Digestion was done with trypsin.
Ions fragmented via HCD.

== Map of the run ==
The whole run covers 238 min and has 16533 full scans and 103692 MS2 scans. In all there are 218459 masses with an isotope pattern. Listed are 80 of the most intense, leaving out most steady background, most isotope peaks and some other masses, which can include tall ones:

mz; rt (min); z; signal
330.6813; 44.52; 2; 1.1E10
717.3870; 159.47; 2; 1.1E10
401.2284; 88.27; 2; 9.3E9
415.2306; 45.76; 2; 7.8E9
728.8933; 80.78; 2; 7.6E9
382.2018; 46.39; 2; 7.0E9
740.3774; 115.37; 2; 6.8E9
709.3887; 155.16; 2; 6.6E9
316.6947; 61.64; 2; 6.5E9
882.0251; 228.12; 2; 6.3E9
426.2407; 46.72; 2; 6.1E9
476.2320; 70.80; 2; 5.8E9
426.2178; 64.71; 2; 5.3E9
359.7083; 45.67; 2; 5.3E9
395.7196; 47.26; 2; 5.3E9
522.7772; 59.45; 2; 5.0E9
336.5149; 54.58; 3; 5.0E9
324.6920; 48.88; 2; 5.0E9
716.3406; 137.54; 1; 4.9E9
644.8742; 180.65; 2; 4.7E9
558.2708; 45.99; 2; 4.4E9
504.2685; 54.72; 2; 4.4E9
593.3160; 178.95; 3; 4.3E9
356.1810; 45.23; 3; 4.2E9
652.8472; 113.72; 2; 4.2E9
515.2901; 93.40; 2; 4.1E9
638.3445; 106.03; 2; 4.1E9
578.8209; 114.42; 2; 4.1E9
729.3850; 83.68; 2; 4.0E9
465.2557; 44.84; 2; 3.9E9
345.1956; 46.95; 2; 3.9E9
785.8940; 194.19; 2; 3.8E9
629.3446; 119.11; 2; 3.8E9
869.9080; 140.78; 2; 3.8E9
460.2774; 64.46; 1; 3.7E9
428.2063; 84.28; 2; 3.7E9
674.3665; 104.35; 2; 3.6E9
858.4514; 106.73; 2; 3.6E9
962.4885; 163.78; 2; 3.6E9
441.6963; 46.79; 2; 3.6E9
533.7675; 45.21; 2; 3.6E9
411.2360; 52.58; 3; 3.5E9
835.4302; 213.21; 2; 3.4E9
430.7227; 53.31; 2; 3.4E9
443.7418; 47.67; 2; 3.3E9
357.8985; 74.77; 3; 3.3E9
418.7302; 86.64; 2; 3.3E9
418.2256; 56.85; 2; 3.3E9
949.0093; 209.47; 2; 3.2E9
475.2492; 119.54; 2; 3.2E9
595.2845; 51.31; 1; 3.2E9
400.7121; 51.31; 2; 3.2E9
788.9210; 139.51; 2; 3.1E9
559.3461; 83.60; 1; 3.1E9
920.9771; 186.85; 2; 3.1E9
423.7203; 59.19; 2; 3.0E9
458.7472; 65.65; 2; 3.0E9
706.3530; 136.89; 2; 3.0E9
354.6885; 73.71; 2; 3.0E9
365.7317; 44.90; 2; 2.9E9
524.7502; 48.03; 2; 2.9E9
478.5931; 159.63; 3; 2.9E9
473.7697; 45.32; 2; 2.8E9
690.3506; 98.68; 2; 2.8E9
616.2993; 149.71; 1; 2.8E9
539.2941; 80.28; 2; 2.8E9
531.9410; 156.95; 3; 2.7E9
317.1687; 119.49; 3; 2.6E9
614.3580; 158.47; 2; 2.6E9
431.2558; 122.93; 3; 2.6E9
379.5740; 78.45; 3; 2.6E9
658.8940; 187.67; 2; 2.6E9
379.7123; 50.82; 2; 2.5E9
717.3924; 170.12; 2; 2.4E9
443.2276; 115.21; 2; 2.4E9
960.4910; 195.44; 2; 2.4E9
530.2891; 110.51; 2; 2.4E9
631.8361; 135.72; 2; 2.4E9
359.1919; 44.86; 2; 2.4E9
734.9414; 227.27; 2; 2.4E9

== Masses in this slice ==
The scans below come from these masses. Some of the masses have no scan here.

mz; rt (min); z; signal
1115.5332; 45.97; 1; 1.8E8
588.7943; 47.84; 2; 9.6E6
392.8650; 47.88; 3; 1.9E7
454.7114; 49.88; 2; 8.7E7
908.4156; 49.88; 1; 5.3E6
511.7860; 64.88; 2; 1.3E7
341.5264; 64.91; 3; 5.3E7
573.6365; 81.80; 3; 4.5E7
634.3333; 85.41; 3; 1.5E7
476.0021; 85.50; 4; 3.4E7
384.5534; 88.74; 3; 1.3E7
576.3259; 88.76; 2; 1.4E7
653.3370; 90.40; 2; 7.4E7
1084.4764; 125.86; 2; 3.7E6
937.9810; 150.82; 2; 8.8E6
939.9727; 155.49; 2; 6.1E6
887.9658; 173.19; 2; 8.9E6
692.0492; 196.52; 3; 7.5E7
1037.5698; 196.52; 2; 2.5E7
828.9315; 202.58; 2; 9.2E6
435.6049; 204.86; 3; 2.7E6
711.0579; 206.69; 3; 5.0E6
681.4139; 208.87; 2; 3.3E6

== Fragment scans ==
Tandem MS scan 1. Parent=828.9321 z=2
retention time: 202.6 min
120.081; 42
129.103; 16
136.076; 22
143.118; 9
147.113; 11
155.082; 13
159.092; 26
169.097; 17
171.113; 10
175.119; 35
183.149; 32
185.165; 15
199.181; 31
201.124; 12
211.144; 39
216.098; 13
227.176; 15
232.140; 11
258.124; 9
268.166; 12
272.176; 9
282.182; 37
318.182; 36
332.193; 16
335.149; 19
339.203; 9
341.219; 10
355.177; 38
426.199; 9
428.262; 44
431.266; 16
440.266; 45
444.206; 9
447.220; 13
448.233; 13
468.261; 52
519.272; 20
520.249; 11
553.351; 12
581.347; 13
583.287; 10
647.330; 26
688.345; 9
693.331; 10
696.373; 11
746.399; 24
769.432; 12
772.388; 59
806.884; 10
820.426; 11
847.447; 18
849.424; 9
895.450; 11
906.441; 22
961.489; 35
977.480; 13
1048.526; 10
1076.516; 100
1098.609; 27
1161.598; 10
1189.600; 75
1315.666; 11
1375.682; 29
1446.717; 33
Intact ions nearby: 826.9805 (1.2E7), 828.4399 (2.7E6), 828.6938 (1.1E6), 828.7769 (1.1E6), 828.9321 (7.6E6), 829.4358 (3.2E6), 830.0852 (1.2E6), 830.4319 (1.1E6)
Marked peaks:
175.119 y1 +R
335.149 y2 +C[Carbamidomethyl]
448.233 y3 +I
519.272 y4 +A
647.330 y5 +Q
746.399 y6 +V
847.447 y7 +T
961.489 y8 +N
1076.516 y9 +D
1189.600 y10 +I
1375.682 y11 +W
688.345 y11++
1446.717 y12 +A
772.388 y13++ +P
211.144 b2 +LP
282.182 b3 +A
468.261 b4 +W
581.347 b5 +I
696.373 b6 +D
183.149 a2
440.266 a4
553.351 a5
169.097 int(PA)
201.124 int(TV)
216.098 int(NT)
258.124 int(AW)
355.177 int(PAW)
444.206 int(IDNT)
583.287 int(PAWID)
159.092 W immonium
Candidate: LPAWIDNTVQAIC[Carbamidomethyl]R
Probability correct: 99%
Not ruled out: none found

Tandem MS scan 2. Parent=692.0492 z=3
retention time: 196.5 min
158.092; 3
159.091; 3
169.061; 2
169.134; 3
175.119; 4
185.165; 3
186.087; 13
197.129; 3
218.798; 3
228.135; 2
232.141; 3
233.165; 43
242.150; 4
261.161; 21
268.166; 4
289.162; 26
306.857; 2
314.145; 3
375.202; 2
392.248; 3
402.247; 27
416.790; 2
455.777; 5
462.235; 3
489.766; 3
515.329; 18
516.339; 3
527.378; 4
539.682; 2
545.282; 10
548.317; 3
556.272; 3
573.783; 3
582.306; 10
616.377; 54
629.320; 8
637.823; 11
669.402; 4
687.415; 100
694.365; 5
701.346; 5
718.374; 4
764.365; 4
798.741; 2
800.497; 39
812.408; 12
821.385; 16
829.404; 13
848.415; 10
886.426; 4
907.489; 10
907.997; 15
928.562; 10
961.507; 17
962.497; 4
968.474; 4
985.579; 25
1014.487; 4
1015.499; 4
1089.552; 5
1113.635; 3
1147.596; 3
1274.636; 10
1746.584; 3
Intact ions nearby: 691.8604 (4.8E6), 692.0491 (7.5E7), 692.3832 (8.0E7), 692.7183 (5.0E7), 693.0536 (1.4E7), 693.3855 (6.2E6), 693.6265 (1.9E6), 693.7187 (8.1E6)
Marked peaks:
175.119 y1 +R
232.141 y2 +G
289.162 y3 +G
402.247 y4 +L
515.329 y5 +L
616.377 y6 +T
687.415 y7 +A
800.497 y8 +I
928.562 y9 +Q
985.579 y10 +G
1113.635 y11 +Q
907.489 y17++
261.161 b2 +FL
375.202 b3 +N
462.235 b4 +S
848.415 b7 +KEE
961.507 b8 +L
1089.552 b9 +Q
545.282 b9++
1274.636 b11 +GQ
637.823 b11++
694.365 b12++ +I
158.092 y1-NH3
669.402 y7-H2O
455.777 y9-H2O++
548.317 y11-H2O++
233.165 a2
186.087 int(QG)
228.135 int(LN)
242.150 int(LQ)
314.145 int(QGQ)
907.997 y17++ iso1
Candidate: FLNSKEELQGQIATLLGGR
Probability correct: 99%
Not ruled out: none found

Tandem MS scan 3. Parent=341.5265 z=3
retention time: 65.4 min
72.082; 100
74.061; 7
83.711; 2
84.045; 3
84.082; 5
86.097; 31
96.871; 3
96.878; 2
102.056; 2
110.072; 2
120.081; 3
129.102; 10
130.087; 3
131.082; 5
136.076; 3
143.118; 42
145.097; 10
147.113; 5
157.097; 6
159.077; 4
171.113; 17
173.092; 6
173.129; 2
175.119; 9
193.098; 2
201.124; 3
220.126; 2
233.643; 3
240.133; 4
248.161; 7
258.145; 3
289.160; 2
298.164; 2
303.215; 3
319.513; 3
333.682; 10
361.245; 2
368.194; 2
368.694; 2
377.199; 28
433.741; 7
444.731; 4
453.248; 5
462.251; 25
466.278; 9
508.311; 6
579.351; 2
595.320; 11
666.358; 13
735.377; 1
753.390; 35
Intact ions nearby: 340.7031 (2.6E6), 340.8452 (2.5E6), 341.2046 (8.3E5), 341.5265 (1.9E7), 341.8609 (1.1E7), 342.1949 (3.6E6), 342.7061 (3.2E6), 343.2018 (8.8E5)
Marked peaks:
175.119 y1 +R
303.215 y2 +K
466.278 y3 +Y
233.643 y3++
595.320 y4 +E
298.164 y4++
666.358 y5 +A
333.682 y5++
753.390 y6 +S
377.199 y6++
433.741 y7++ +L
462.251 y8++ +G
157.097 b2 +VG
289.160 y4-H2O++
735.377 y6-H2O
368.194 y6-H2O++
453.248 y8-H2O++
129.102 a2
131.082 int(SA-CO)
143.118 int(GL-CO)
159.077 int(SA)
171.113 int(GL)
173.129 int(LS-CO)
201.124 int(LS)
240.133 int(GLS-H2O)
258.145 int(GLS)
72.082 V immonium
84.045 E-H2O immonium
84.082 K-NH3 immonium
86.097 L/I immonium
102.056 E immonium
136.076 Y immonium
Candidate: VGLSAEYKR
Probability correct: 99%
Not ruled out: none found

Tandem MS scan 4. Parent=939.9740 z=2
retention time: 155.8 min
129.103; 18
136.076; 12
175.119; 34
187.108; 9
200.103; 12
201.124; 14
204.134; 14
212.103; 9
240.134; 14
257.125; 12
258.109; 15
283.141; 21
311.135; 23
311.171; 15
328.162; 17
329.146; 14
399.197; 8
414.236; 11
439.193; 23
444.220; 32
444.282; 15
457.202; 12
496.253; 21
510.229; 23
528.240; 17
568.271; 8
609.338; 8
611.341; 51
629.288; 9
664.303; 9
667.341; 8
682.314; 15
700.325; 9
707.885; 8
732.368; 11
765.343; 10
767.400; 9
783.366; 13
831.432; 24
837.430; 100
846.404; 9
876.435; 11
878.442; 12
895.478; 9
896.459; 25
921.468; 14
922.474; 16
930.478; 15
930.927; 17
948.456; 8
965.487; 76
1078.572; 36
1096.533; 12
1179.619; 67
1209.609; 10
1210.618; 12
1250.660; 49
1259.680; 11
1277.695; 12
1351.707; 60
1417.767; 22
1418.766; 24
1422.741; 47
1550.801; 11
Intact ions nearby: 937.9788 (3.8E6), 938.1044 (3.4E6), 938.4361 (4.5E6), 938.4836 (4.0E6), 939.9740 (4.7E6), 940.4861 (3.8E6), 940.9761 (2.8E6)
Marked peaks:
175.119 y1 +R
496.253 y4 +SYA
609.338 y5 +L
837.430 y7 +PM
965.487 y8 +Q
1078.572 y9 +I
1179.619 y10 +T
1250.660 y11 +A
1351.707 y12 +T
1422.741 y13 +A
1550.801 y14 +Q
258.109 b3 +EAG
329.146 b4 +A
457.202 b5 +Q
528.240 b6 +A
629.288 b7 +T
700.325 b8 +A
948.456 y8-NH3
311.135 b4-H2O
439.193 b5-H2O
510.229 b6-H2O
682.314 b8-H2O
783.366 b9-H2O
200.103 int(AQ)
201.124 int(LS)
257.125 int(GAQ)
328.162 int(AGAQ)
414.236 int(ATIQ)
136.076 Y immonium
Candidate: EAGAQATATIQPMLSYAR
Probability correct: 99%
Not ruled out: none found

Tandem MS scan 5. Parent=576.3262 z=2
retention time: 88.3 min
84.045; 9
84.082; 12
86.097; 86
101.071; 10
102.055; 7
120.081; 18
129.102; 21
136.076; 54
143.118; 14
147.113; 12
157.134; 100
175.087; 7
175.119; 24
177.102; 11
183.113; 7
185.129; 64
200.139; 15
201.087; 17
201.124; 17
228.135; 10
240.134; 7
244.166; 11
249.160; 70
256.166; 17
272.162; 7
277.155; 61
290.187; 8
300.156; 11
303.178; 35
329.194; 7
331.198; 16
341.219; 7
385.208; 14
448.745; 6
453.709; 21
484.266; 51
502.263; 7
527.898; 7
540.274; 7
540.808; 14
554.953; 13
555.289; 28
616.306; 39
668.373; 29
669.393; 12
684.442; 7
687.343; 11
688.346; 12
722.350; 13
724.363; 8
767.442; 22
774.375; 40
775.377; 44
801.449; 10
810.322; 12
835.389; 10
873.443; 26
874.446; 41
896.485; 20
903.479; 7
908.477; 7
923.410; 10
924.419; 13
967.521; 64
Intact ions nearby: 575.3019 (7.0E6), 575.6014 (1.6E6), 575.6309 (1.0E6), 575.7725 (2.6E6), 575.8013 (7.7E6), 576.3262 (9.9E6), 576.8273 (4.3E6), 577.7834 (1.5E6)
Marked peaks:
147.113 y1 +K
244.166 y2 +P
331.198 y3 +S
555.289 y5 +SH
668.373 y6 +L
767.442 y7 +V
896.485 y8 +E
448.745 y8++
967.521 y9 +A
484.266 y9++
540.808 y10++ +I
185.129 b2 +AI
256.166 b3 +A
385.208 b4 +E
908.477 b9
129.102 y1-H2O
157.134 a2
183.113 int(LS-H2O)
201.087 int(AE)
201.124 int(LS)
300.156 int(AEV)
84.045 E-H2O immonium
84.082 K-NH3 immonium
86.097 L/I immonium
102.055 E immonium
Candidate: AIAEVLSHSPK
Probability correct: 99%
Not ruled out: none found

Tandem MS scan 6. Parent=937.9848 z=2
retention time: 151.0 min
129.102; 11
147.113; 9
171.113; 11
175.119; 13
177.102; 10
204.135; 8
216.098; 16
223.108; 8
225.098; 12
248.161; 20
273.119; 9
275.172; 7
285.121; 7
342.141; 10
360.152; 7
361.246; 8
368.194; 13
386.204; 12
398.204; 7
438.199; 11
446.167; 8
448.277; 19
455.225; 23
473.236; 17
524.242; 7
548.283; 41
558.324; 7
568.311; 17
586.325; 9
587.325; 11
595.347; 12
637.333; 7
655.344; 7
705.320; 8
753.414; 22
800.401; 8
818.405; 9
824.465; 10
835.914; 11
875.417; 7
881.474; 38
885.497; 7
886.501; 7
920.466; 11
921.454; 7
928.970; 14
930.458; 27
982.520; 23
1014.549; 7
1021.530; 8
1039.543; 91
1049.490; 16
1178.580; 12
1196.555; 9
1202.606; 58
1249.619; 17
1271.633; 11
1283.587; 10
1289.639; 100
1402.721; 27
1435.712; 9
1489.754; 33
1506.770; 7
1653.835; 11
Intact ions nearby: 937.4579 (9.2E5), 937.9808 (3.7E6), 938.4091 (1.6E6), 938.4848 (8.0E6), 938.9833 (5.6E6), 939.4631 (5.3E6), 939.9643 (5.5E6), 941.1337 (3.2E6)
Marked peaks:
147.113 y1 +K
248.161 y2 +T
361.246 y3 +L
448.277 y4 +S
595.347 y5 +F
753.414 y7 +GT
881.474 y9 +GA
982.520 y10 +T
1039.543 y11 +G
1202.606 y12 +Y
1289.639 y13 +S
1402.721 y14 +L
1489.754 y15 +S
171.113 b2 +IG
386.204 b4 +SQ
473.236 b5 +S
586.325 b6 +L
129.102 y1-H2O
1021.530 y11-H2O
1271.633 y13-H2O
800.401 y16-H2O++
368.194 b4-H2O
455.225 b5-H2O
568.311 b6-H2O
655.344 b7-H2O
818.405 b8-H2O
558.324 a6
928.970 precursor-H2O++
216.098 int(SQ)
273.119 int(GSQ)
360.152 int(GSQS)
Candidate: IGSQSLSYGTGAGTFSLTK
Probability correct: 99%
Not ruled out: none found

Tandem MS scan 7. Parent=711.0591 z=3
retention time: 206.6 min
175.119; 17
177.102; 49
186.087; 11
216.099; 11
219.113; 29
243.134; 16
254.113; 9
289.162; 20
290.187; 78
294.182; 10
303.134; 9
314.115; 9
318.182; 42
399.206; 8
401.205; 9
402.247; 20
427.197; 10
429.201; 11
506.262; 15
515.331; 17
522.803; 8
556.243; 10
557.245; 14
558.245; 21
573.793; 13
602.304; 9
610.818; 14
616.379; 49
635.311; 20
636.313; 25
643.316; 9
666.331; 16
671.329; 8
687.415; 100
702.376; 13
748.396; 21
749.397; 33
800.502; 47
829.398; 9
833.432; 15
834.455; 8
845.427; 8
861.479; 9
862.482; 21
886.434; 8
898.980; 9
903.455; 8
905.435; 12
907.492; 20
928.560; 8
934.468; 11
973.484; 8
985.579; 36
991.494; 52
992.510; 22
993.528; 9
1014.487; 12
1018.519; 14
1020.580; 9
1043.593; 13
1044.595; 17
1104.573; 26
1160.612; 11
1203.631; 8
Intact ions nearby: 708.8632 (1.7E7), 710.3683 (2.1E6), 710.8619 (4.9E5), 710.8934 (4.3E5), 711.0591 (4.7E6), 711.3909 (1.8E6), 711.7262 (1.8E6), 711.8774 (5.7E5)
Compared with scan 2, the neutral mass is about 57.03 Da heavier. Recurring here: scan 2's y4, y5, y6, y7, y8, y9, y10 and y17++. Shifted by that mass, divided by the ion's charge: scan 2's b2 to 318.182, b7 to 905.435, b8 to 1018.519, b9++ to 573.793, b11++ to 666.331.
Marked peaks:
175.119 y1 +R
289.162 y3 +GG
402.247 y4 +L
515.331 y5 +L
616.379 y6 +T
687.415 y7 +A
800.502 y8 +I
928.560 y9 +Q
985.579 y10 +G
907.492 y17++
318.182 b2 +[Carbamidomethyl]-FL
905.435 b7
1018.519 b8 +L
573.793 b9++ +Q
602.304 b10++ +G
666.331 b11++ +Q
898.980 y17-NH3++
177.102 a1
290.187 a2
186.087 int(QG)
243.134 int(EL)
Candidate: [Carbamidomethyl]-FLNSKEELQGQIATLLGGR
Probability correct: 60%
Not ruled out: none found

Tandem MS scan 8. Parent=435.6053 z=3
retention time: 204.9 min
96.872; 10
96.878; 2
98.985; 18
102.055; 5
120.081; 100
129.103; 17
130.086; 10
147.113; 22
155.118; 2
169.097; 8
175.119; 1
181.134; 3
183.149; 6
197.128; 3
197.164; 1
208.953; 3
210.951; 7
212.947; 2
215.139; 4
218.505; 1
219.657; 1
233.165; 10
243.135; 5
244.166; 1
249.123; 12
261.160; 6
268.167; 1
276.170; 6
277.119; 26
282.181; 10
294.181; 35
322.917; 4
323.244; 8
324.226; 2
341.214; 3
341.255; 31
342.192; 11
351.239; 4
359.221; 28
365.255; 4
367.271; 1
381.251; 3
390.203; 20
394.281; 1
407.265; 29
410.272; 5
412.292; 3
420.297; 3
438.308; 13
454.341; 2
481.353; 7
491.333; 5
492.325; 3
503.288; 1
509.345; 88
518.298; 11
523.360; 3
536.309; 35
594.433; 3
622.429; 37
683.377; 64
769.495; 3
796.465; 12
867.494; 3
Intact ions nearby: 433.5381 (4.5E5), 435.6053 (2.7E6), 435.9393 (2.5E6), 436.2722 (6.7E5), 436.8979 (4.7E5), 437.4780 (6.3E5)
Marked peaks:
147.113 y1 +K
294.181 y2 +F
407.265 y3 +L
536.309 y4 +E
683.377 y5 +F
342.192 y5++
796.465 y6 +L
867.494 y7 +A
341.255 b3 +KLV
438.308 b4 +P
219.657 b4++
509.345 b5 +A
622.429 b6 +L
769.495 b7 +F
129.103 y1-H2O
130.086 y1-NH3
276.170 y2-H2O
518.298 y4-H2O
323.244 b3-H2O
324.226 b3-NH3
420.297 b4-H2O
491.333 b5-H2O
481.353 a5
594.433 a6
169.097 int(PA)
197.128 int(VP)
215.139 int(EL-CO)
233.165 int(LF-CO)
243.135 int(EL)
249.123 int(FE-CO)
261.160 int(LF)
268.167 int(VPA)
277.119 int(FE)
282.181 int(PAL)
381.251 int(LVPA)
390.203 int(LFE)
503.288 int(LFEL)
102.055 E immonium
120.081 F immonium
Candidate: KLVPALFELFK
Probability correct: 99%
Not ruled out: none found

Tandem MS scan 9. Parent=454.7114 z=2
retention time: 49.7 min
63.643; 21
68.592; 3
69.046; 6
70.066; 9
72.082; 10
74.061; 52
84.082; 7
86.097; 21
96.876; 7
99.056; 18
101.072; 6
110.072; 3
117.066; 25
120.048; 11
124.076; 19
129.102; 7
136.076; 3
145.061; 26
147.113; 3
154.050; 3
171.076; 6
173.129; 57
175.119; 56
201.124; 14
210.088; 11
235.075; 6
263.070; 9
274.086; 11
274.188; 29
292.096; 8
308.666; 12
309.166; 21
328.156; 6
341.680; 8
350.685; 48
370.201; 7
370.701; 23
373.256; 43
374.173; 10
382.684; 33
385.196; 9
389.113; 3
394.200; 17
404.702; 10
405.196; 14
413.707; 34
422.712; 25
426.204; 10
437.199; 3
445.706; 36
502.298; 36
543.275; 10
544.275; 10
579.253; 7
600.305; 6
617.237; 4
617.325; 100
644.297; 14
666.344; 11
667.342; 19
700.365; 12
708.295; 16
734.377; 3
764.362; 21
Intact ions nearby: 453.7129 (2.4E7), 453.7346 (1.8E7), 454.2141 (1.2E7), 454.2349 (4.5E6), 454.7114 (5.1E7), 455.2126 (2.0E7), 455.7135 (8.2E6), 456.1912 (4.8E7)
Marked peaks:
175.119 y1 +R
274.188 y2 +V
373.256 y3 +V
502.298 y4 +E
617.325 y5 +D
309.166 y5++
764.362 y6 +M[Oxidation]
382.684 y6++
426.204 y7++ +S
145.061 b2 +GS
292.096 b3 +M[Oxidation]
600.305 y5-NH3
700.365 y6-CH4SO
350.685 y6-CH4SO++
374.173 y6-NH3++
394.200 y7-CH4SO++
274.086 b3-H2O
389.113 b4-H2O
117.066 a2
422.712 precursor-CH4SO++
445.706 precursor-H2O++
235.075 int(SM[Oxidation])
263.070 int(M[Oxidation]D)
72.082 V immonium
Candidate: GSM[Oxidation]DEVVR
Probability correct: 99%
Not ruled out: none found

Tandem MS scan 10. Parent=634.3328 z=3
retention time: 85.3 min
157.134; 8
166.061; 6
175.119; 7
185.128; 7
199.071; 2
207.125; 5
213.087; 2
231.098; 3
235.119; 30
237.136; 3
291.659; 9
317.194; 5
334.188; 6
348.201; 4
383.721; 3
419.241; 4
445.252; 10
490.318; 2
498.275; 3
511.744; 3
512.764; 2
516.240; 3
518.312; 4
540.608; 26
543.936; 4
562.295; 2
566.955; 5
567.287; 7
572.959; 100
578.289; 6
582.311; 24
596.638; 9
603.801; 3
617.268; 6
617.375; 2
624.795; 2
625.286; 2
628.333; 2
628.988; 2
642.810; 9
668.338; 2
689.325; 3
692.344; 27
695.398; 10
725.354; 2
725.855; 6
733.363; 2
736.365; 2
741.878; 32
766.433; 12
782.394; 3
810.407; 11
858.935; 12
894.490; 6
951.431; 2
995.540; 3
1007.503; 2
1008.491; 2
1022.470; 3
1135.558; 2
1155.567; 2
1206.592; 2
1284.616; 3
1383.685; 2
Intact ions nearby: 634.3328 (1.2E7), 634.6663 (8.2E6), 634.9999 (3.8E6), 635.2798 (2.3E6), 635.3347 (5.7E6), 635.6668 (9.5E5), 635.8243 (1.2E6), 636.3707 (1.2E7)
Marked peaks:
175.119 y1 +R
317.194 y3 +AA
445.252 y4 +Q
582.311 y5 +H
291.659 y5++
695.398 y6 +I
348.201 y6++
766.433 y7 +A
383.721 y7++
894.490 y8 +Q
995.540 y9 +T
498.275 y9++
1155.567 y10 +C[Carbamidomethyl]
578.289 y10++
1284.616 y11 +E
642.810 y11++
1383.685 y12 +V
692.344 y12++
741.878 y13++ +V
810.407 y14++ +H
540.608 y14+++
858.935 y15++ +P
572.959 y15+++
596.638 y16+++ +A
185.128 b2 +LA
419.241 b4 +PH
518.312 b5 +V
617.375 b6 +V
1007.503 b9 +EC[Carbamidomethyl]T
1135.558 b10 +Q
1206.592 b11 +A
603.801 b11++
733.363 y13-NH3++
157.134 a2
490.318 a5
628.333 precursor-H2O+++
207.125 int(PH-CO)
235.119 int(PH)
237.136 int(HV)
334.188 int(PHV)
562.295 int(PHVVE)
Candidate: LAPHVVEC[Carbamidomethyl]TQAIHQAAR
Probability correct: 99%
Not ruled out: none found

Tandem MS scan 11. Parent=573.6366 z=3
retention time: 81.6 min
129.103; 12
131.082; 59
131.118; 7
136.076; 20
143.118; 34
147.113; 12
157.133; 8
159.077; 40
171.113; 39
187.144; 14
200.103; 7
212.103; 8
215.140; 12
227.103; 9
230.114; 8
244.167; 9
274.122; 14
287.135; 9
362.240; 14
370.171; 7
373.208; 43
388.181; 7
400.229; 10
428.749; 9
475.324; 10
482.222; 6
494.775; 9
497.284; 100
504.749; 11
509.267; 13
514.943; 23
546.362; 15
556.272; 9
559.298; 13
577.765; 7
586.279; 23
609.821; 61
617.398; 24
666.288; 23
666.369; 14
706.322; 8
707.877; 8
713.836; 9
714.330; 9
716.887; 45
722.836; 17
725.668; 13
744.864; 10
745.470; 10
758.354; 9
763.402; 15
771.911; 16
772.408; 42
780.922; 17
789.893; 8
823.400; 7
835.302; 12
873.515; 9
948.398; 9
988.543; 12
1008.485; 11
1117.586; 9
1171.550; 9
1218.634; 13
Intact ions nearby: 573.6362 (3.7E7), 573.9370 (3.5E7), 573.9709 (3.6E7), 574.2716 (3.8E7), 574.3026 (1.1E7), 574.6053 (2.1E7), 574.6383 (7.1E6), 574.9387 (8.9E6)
Marked peaks:
147.113 y1 +K
362.240 y3 +SK
475.324 y4 +L
546.362 y5 +A
617.398 y6 +A
873.515 y8 +QQ
988.543 y9 +D
494.775 y9++
1117.586 y10 +E
559.298 y10++
1218.634 y11 +T
609.821 y11++
666.369 y12++ +L
716.887 y13++ +T
780.922 y14++ +Q
159.077 b2 +SA
287.135 b3 +Q
388.181 b4 +T
129.103 y1-H2O
428.749 y8-NH3++
707.877 y13-H2O++
771.911 y14-H2O++
772.408 y14-NH3++
370.171 b4-H2O
714.330 b7-NH3
131.082 a2
187.144 int(TL-CO)
200.103 int(AQ)
212.103 int(QT-H2O)
215.140 int(TL)
230.114 int(QT)
Candidate: SAQTLTEDQQAALSKK
Probability correct: 99%
Not ruled out: none found

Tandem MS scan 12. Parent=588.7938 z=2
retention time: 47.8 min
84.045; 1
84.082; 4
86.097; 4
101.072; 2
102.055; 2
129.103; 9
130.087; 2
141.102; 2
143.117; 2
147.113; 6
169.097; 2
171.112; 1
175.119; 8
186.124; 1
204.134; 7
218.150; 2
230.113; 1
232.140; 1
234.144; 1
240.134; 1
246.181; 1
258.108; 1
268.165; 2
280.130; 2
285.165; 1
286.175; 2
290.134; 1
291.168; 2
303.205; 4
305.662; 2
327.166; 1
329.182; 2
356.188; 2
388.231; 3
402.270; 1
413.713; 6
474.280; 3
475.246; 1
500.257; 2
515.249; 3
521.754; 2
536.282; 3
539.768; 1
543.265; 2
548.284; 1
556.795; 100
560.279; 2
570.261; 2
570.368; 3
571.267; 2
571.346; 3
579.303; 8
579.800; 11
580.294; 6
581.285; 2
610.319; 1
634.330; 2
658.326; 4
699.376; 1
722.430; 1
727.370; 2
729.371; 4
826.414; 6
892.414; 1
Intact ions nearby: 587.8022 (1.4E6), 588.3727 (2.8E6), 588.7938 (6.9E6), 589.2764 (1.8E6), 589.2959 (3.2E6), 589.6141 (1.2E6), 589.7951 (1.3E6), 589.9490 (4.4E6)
Marked peaks:
175.119 y1 +R
634.330 y5
892.414 y7 +EE
285.165 b3 +AGR
727.370 b7
101.072 a2
699.376 a7
556.795 precursor-CH4SO++
84.045 E-H2O immonium
86.097 L/I immonium
102.055 E immonium
Candidate: AGREEALM[Oxidation]QR
Probability correct: 90%
Not ruled out: none found

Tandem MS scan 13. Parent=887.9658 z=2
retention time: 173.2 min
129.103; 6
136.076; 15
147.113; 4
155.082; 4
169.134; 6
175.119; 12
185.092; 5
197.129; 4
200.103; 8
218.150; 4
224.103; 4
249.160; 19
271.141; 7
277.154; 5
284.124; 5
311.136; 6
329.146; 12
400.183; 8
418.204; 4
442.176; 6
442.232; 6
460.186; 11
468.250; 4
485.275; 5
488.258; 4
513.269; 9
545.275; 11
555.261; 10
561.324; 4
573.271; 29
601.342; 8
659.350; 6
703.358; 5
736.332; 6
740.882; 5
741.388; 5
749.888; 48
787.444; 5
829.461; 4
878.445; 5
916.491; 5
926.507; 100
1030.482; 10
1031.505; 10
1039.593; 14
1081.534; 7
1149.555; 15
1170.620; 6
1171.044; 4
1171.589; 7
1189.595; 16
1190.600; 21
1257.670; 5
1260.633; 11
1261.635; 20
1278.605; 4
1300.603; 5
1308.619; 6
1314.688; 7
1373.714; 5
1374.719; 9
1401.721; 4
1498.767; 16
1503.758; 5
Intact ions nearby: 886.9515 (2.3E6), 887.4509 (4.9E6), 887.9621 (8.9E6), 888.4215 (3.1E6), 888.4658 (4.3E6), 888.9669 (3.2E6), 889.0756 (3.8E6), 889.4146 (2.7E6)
Marked peaks:
175.119 y1 +R
418.204 y3 +QD
659.350 y5 +QI
829.461 y7 +GL
926.507 y8 +P
1039.593 y9 +L
1170.620 y10 +M
1257.670 y11 +S
1314.688 y12 +G
1401.721 y13 +S
1498.767 y14 +P
749.888 y14++
277.154 b2 +YI
736.332 b7
740.882 y14-H2O++
249.160 a2
155.082 int(PG)
185.092 int(PS)
329.146 int(PSGS)
460.186 int(PSGSM)
573.271 int(PSGSML)
136.076 Y immonium
741.388 y14-H2O++ iso1
Candidate: YIPSGSMLPGLQIQDR
Probability correct: 99%
Not ruled out: none found
Likely also present: AAGAELAGDEDLVETIAK, 2+, precursor 886.95. Ions: y1 147.113, b3 200.103, y2 218.150, b4 271.141, b5 400.183, b6 513.269, y5 561.324, y11 1189.595, y12 1260.633, y13 1373.714

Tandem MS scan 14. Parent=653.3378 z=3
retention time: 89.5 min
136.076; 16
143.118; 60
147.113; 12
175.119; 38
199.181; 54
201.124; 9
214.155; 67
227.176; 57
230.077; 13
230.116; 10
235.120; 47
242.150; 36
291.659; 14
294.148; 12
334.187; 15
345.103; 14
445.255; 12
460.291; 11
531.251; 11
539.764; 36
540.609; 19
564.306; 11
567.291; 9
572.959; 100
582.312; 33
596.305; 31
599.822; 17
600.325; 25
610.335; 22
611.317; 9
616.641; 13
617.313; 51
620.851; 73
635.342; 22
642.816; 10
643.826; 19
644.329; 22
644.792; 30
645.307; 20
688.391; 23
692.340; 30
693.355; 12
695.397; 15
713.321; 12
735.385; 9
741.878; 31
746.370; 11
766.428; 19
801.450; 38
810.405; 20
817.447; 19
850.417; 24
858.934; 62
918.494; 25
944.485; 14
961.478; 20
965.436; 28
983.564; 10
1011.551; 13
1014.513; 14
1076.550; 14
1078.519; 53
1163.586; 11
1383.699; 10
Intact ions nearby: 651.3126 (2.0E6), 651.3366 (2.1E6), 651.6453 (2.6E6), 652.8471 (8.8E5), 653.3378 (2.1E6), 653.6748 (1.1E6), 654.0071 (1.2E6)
Relative to scan 10, the neutral mass is about 57.02 Da heavier. Shared peaks include that scan's y11++, y12, y12++, y13++, y14++, y14+++, y15++ and y15+++. Moved by the same mass: that scan's b2 to 242.150.
Marked peaks:
175.119 y1 +R
445.255 y4 +QAA
582.312 y5 +H
291.659 y5++
695.397 y6 +I
766.428 y7 +A
642.816 y11++
1383.699 y12 +V
692.340 y12++
741.878 y13++ +V
810.405 y14++ +H
540.609 y14+++
858.934 y15++ +P
572.959 y15+++
242.150 b2 +[Carbamidomethyl]-LA
850.417 y15-NH3++
143.118 a1
214.155 a2
334.187 int(PHV)
Candidate: [Carbamidomethyl]-LAPHVVEC[Carbamidomethyl]TQAIHQAAR
Probability correct: 65%
Not ruled out: none found

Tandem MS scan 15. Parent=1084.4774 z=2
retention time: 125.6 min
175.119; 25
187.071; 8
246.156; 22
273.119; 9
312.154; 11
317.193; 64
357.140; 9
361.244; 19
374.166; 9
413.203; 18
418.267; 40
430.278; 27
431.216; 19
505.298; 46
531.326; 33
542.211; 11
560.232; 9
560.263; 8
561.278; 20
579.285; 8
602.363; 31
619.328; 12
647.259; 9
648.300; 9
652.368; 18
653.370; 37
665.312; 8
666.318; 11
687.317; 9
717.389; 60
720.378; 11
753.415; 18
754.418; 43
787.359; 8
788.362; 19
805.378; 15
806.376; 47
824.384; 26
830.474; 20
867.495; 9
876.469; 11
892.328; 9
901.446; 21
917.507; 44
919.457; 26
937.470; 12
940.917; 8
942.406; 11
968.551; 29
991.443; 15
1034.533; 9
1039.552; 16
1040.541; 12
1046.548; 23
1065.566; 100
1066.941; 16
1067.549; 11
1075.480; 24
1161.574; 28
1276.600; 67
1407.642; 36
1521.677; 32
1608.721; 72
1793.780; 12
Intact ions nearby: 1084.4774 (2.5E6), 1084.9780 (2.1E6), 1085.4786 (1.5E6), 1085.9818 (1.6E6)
Marked peaks:
175.119 y1 +R
246.156 y2 +A
317.193 y3 +A
430.278 y4 +I
531.326 y5 +T
602.363 y6 +A
717.389 y7 +D
830.474 y8 +I
917.507 y9 +S
1046.548 y10 +E
1161.574 y11 +D
1276.600 y12 +D
1407.642 y13 +M
1521.677 y14 +N
1608.721 y15 +S
940.917 y18++ +SGQ
991.443 y19++ +T
187.071 b2 +GE
560.232 b6
647.259 b7 +S
357.140 b4-H2O
273.119 int(SGQ)
374.166 int(TSGQ)
Candidate: GETSGQSNMDDESIDATIAAR
Probability correct: 99%
Not ruled out: none found

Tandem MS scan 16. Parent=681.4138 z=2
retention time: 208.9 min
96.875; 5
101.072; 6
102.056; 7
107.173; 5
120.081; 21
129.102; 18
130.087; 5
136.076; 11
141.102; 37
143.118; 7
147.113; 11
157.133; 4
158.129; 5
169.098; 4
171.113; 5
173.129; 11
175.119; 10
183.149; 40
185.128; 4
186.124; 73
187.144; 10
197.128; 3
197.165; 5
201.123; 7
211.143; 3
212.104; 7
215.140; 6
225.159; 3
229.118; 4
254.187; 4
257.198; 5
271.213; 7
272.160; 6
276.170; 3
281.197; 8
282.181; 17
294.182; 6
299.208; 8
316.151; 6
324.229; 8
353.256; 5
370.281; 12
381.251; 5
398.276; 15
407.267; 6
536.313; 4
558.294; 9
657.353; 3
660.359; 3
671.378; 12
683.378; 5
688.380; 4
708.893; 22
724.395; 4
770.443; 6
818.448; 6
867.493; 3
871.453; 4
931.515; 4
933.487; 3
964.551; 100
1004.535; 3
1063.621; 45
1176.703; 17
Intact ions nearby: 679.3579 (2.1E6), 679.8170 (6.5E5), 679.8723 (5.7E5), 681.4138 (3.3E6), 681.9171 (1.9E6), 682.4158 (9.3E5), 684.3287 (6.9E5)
Relative to scan 8, the neutral mass is about 57.02 Da heavier. Shared peaks include scan 8's y1, y2, y3, y4, y5 and y7. Shifted by that mass: scan 8's b3 to 398.276.
Marked peaks:
147.113 y1 +K
294.182 y2 +F
407.267 y3 +L
536.313 y4 +E
683.378 y5 +F
867.493 y7 +AL
964.551 y8 +P
1063.621 y9 +V
1176.703 y10 +L
186.124 b1 +[Carbamidomethyl]-K
299.208 b2 +L
398.276 b3 +V
129.102 y1-H2O
130.087 y1-NH3
276.170 y2-H2O
281.197 b2-H2O
282.181 b2-NH3
381.251 b3-NH3
158.129 a1
271.213 a2
370.281 a3
141.102 int(PA-CO)
157.133 int(AL-CO)
169.098 int(PA)
185.128 int(AL)
197.128 int(VP)
558.294 int(PALFE)
671.378 int(PALFEL)
102.056 E immonium
120.081 F immonium
Candidate: [Carbamidomethyl]-KLVPALFELFK
Probability correct: 65%
Not ruled out: K[Carbamidomethyl]LVPALFELFK (25%)
The peaks do not settle the modification site.

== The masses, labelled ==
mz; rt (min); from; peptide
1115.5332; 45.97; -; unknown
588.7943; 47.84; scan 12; AGREEALM[Oxidation]QR
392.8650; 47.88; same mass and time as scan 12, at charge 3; AGREEALM[Oxidation]QR
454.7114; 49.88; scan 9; GSM[Oxidation]DEVVR
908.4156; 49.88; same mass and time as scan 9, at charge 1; GSM[Oxidation]DEVVR
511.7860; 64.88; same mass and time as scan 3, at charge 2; VGLSAEYKR
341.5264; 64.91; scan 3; VGLSAEYKR
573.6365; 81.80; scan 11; SAQTLTEDQQAALSKK
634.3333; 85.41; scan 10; LAPHVVEC[Carbamidomethyl]TQAIHQAAR
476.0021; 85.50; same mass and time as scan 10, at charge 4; LAPHVVEC[Carbamidomethyl]TQAIHQAAR
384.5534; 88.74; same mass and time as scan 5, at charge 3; AIAEVLSHSPK
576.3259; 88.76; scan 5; AIAEVLSHSPK
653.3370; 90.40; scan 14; [Carbamidomethyl]-LAPHVVEC[Carbamidomethyl]TQAIHQAAR (uncertain)
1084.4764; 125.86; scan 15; GETSGQSNMDDESIDATIAAR
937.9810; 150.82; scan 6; IGSQSLSYGTGAGTFSLTK
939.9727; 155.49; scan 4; EAGAQATATIQPMLSYAR
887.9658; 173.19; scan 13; YIPSGSMLPGLQIQDR
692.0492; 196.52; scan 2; FLNSKEELQGQIATLLGGR
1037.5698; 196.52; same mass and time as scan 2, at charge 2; FLNSKEELQGQIATLLGGR
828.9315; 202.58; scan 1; LPAWIDNTVQAIC[Carbamidomethyl]R
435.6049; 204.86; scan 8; KLVPALFELFK
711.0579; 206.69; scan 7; [Carbamidomethyl]-FLNSKEELQGQIATLLGGR (uncertain)
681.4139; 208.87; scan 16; [Carbamidomethyl]-KLVPALFELFK (site uncertain)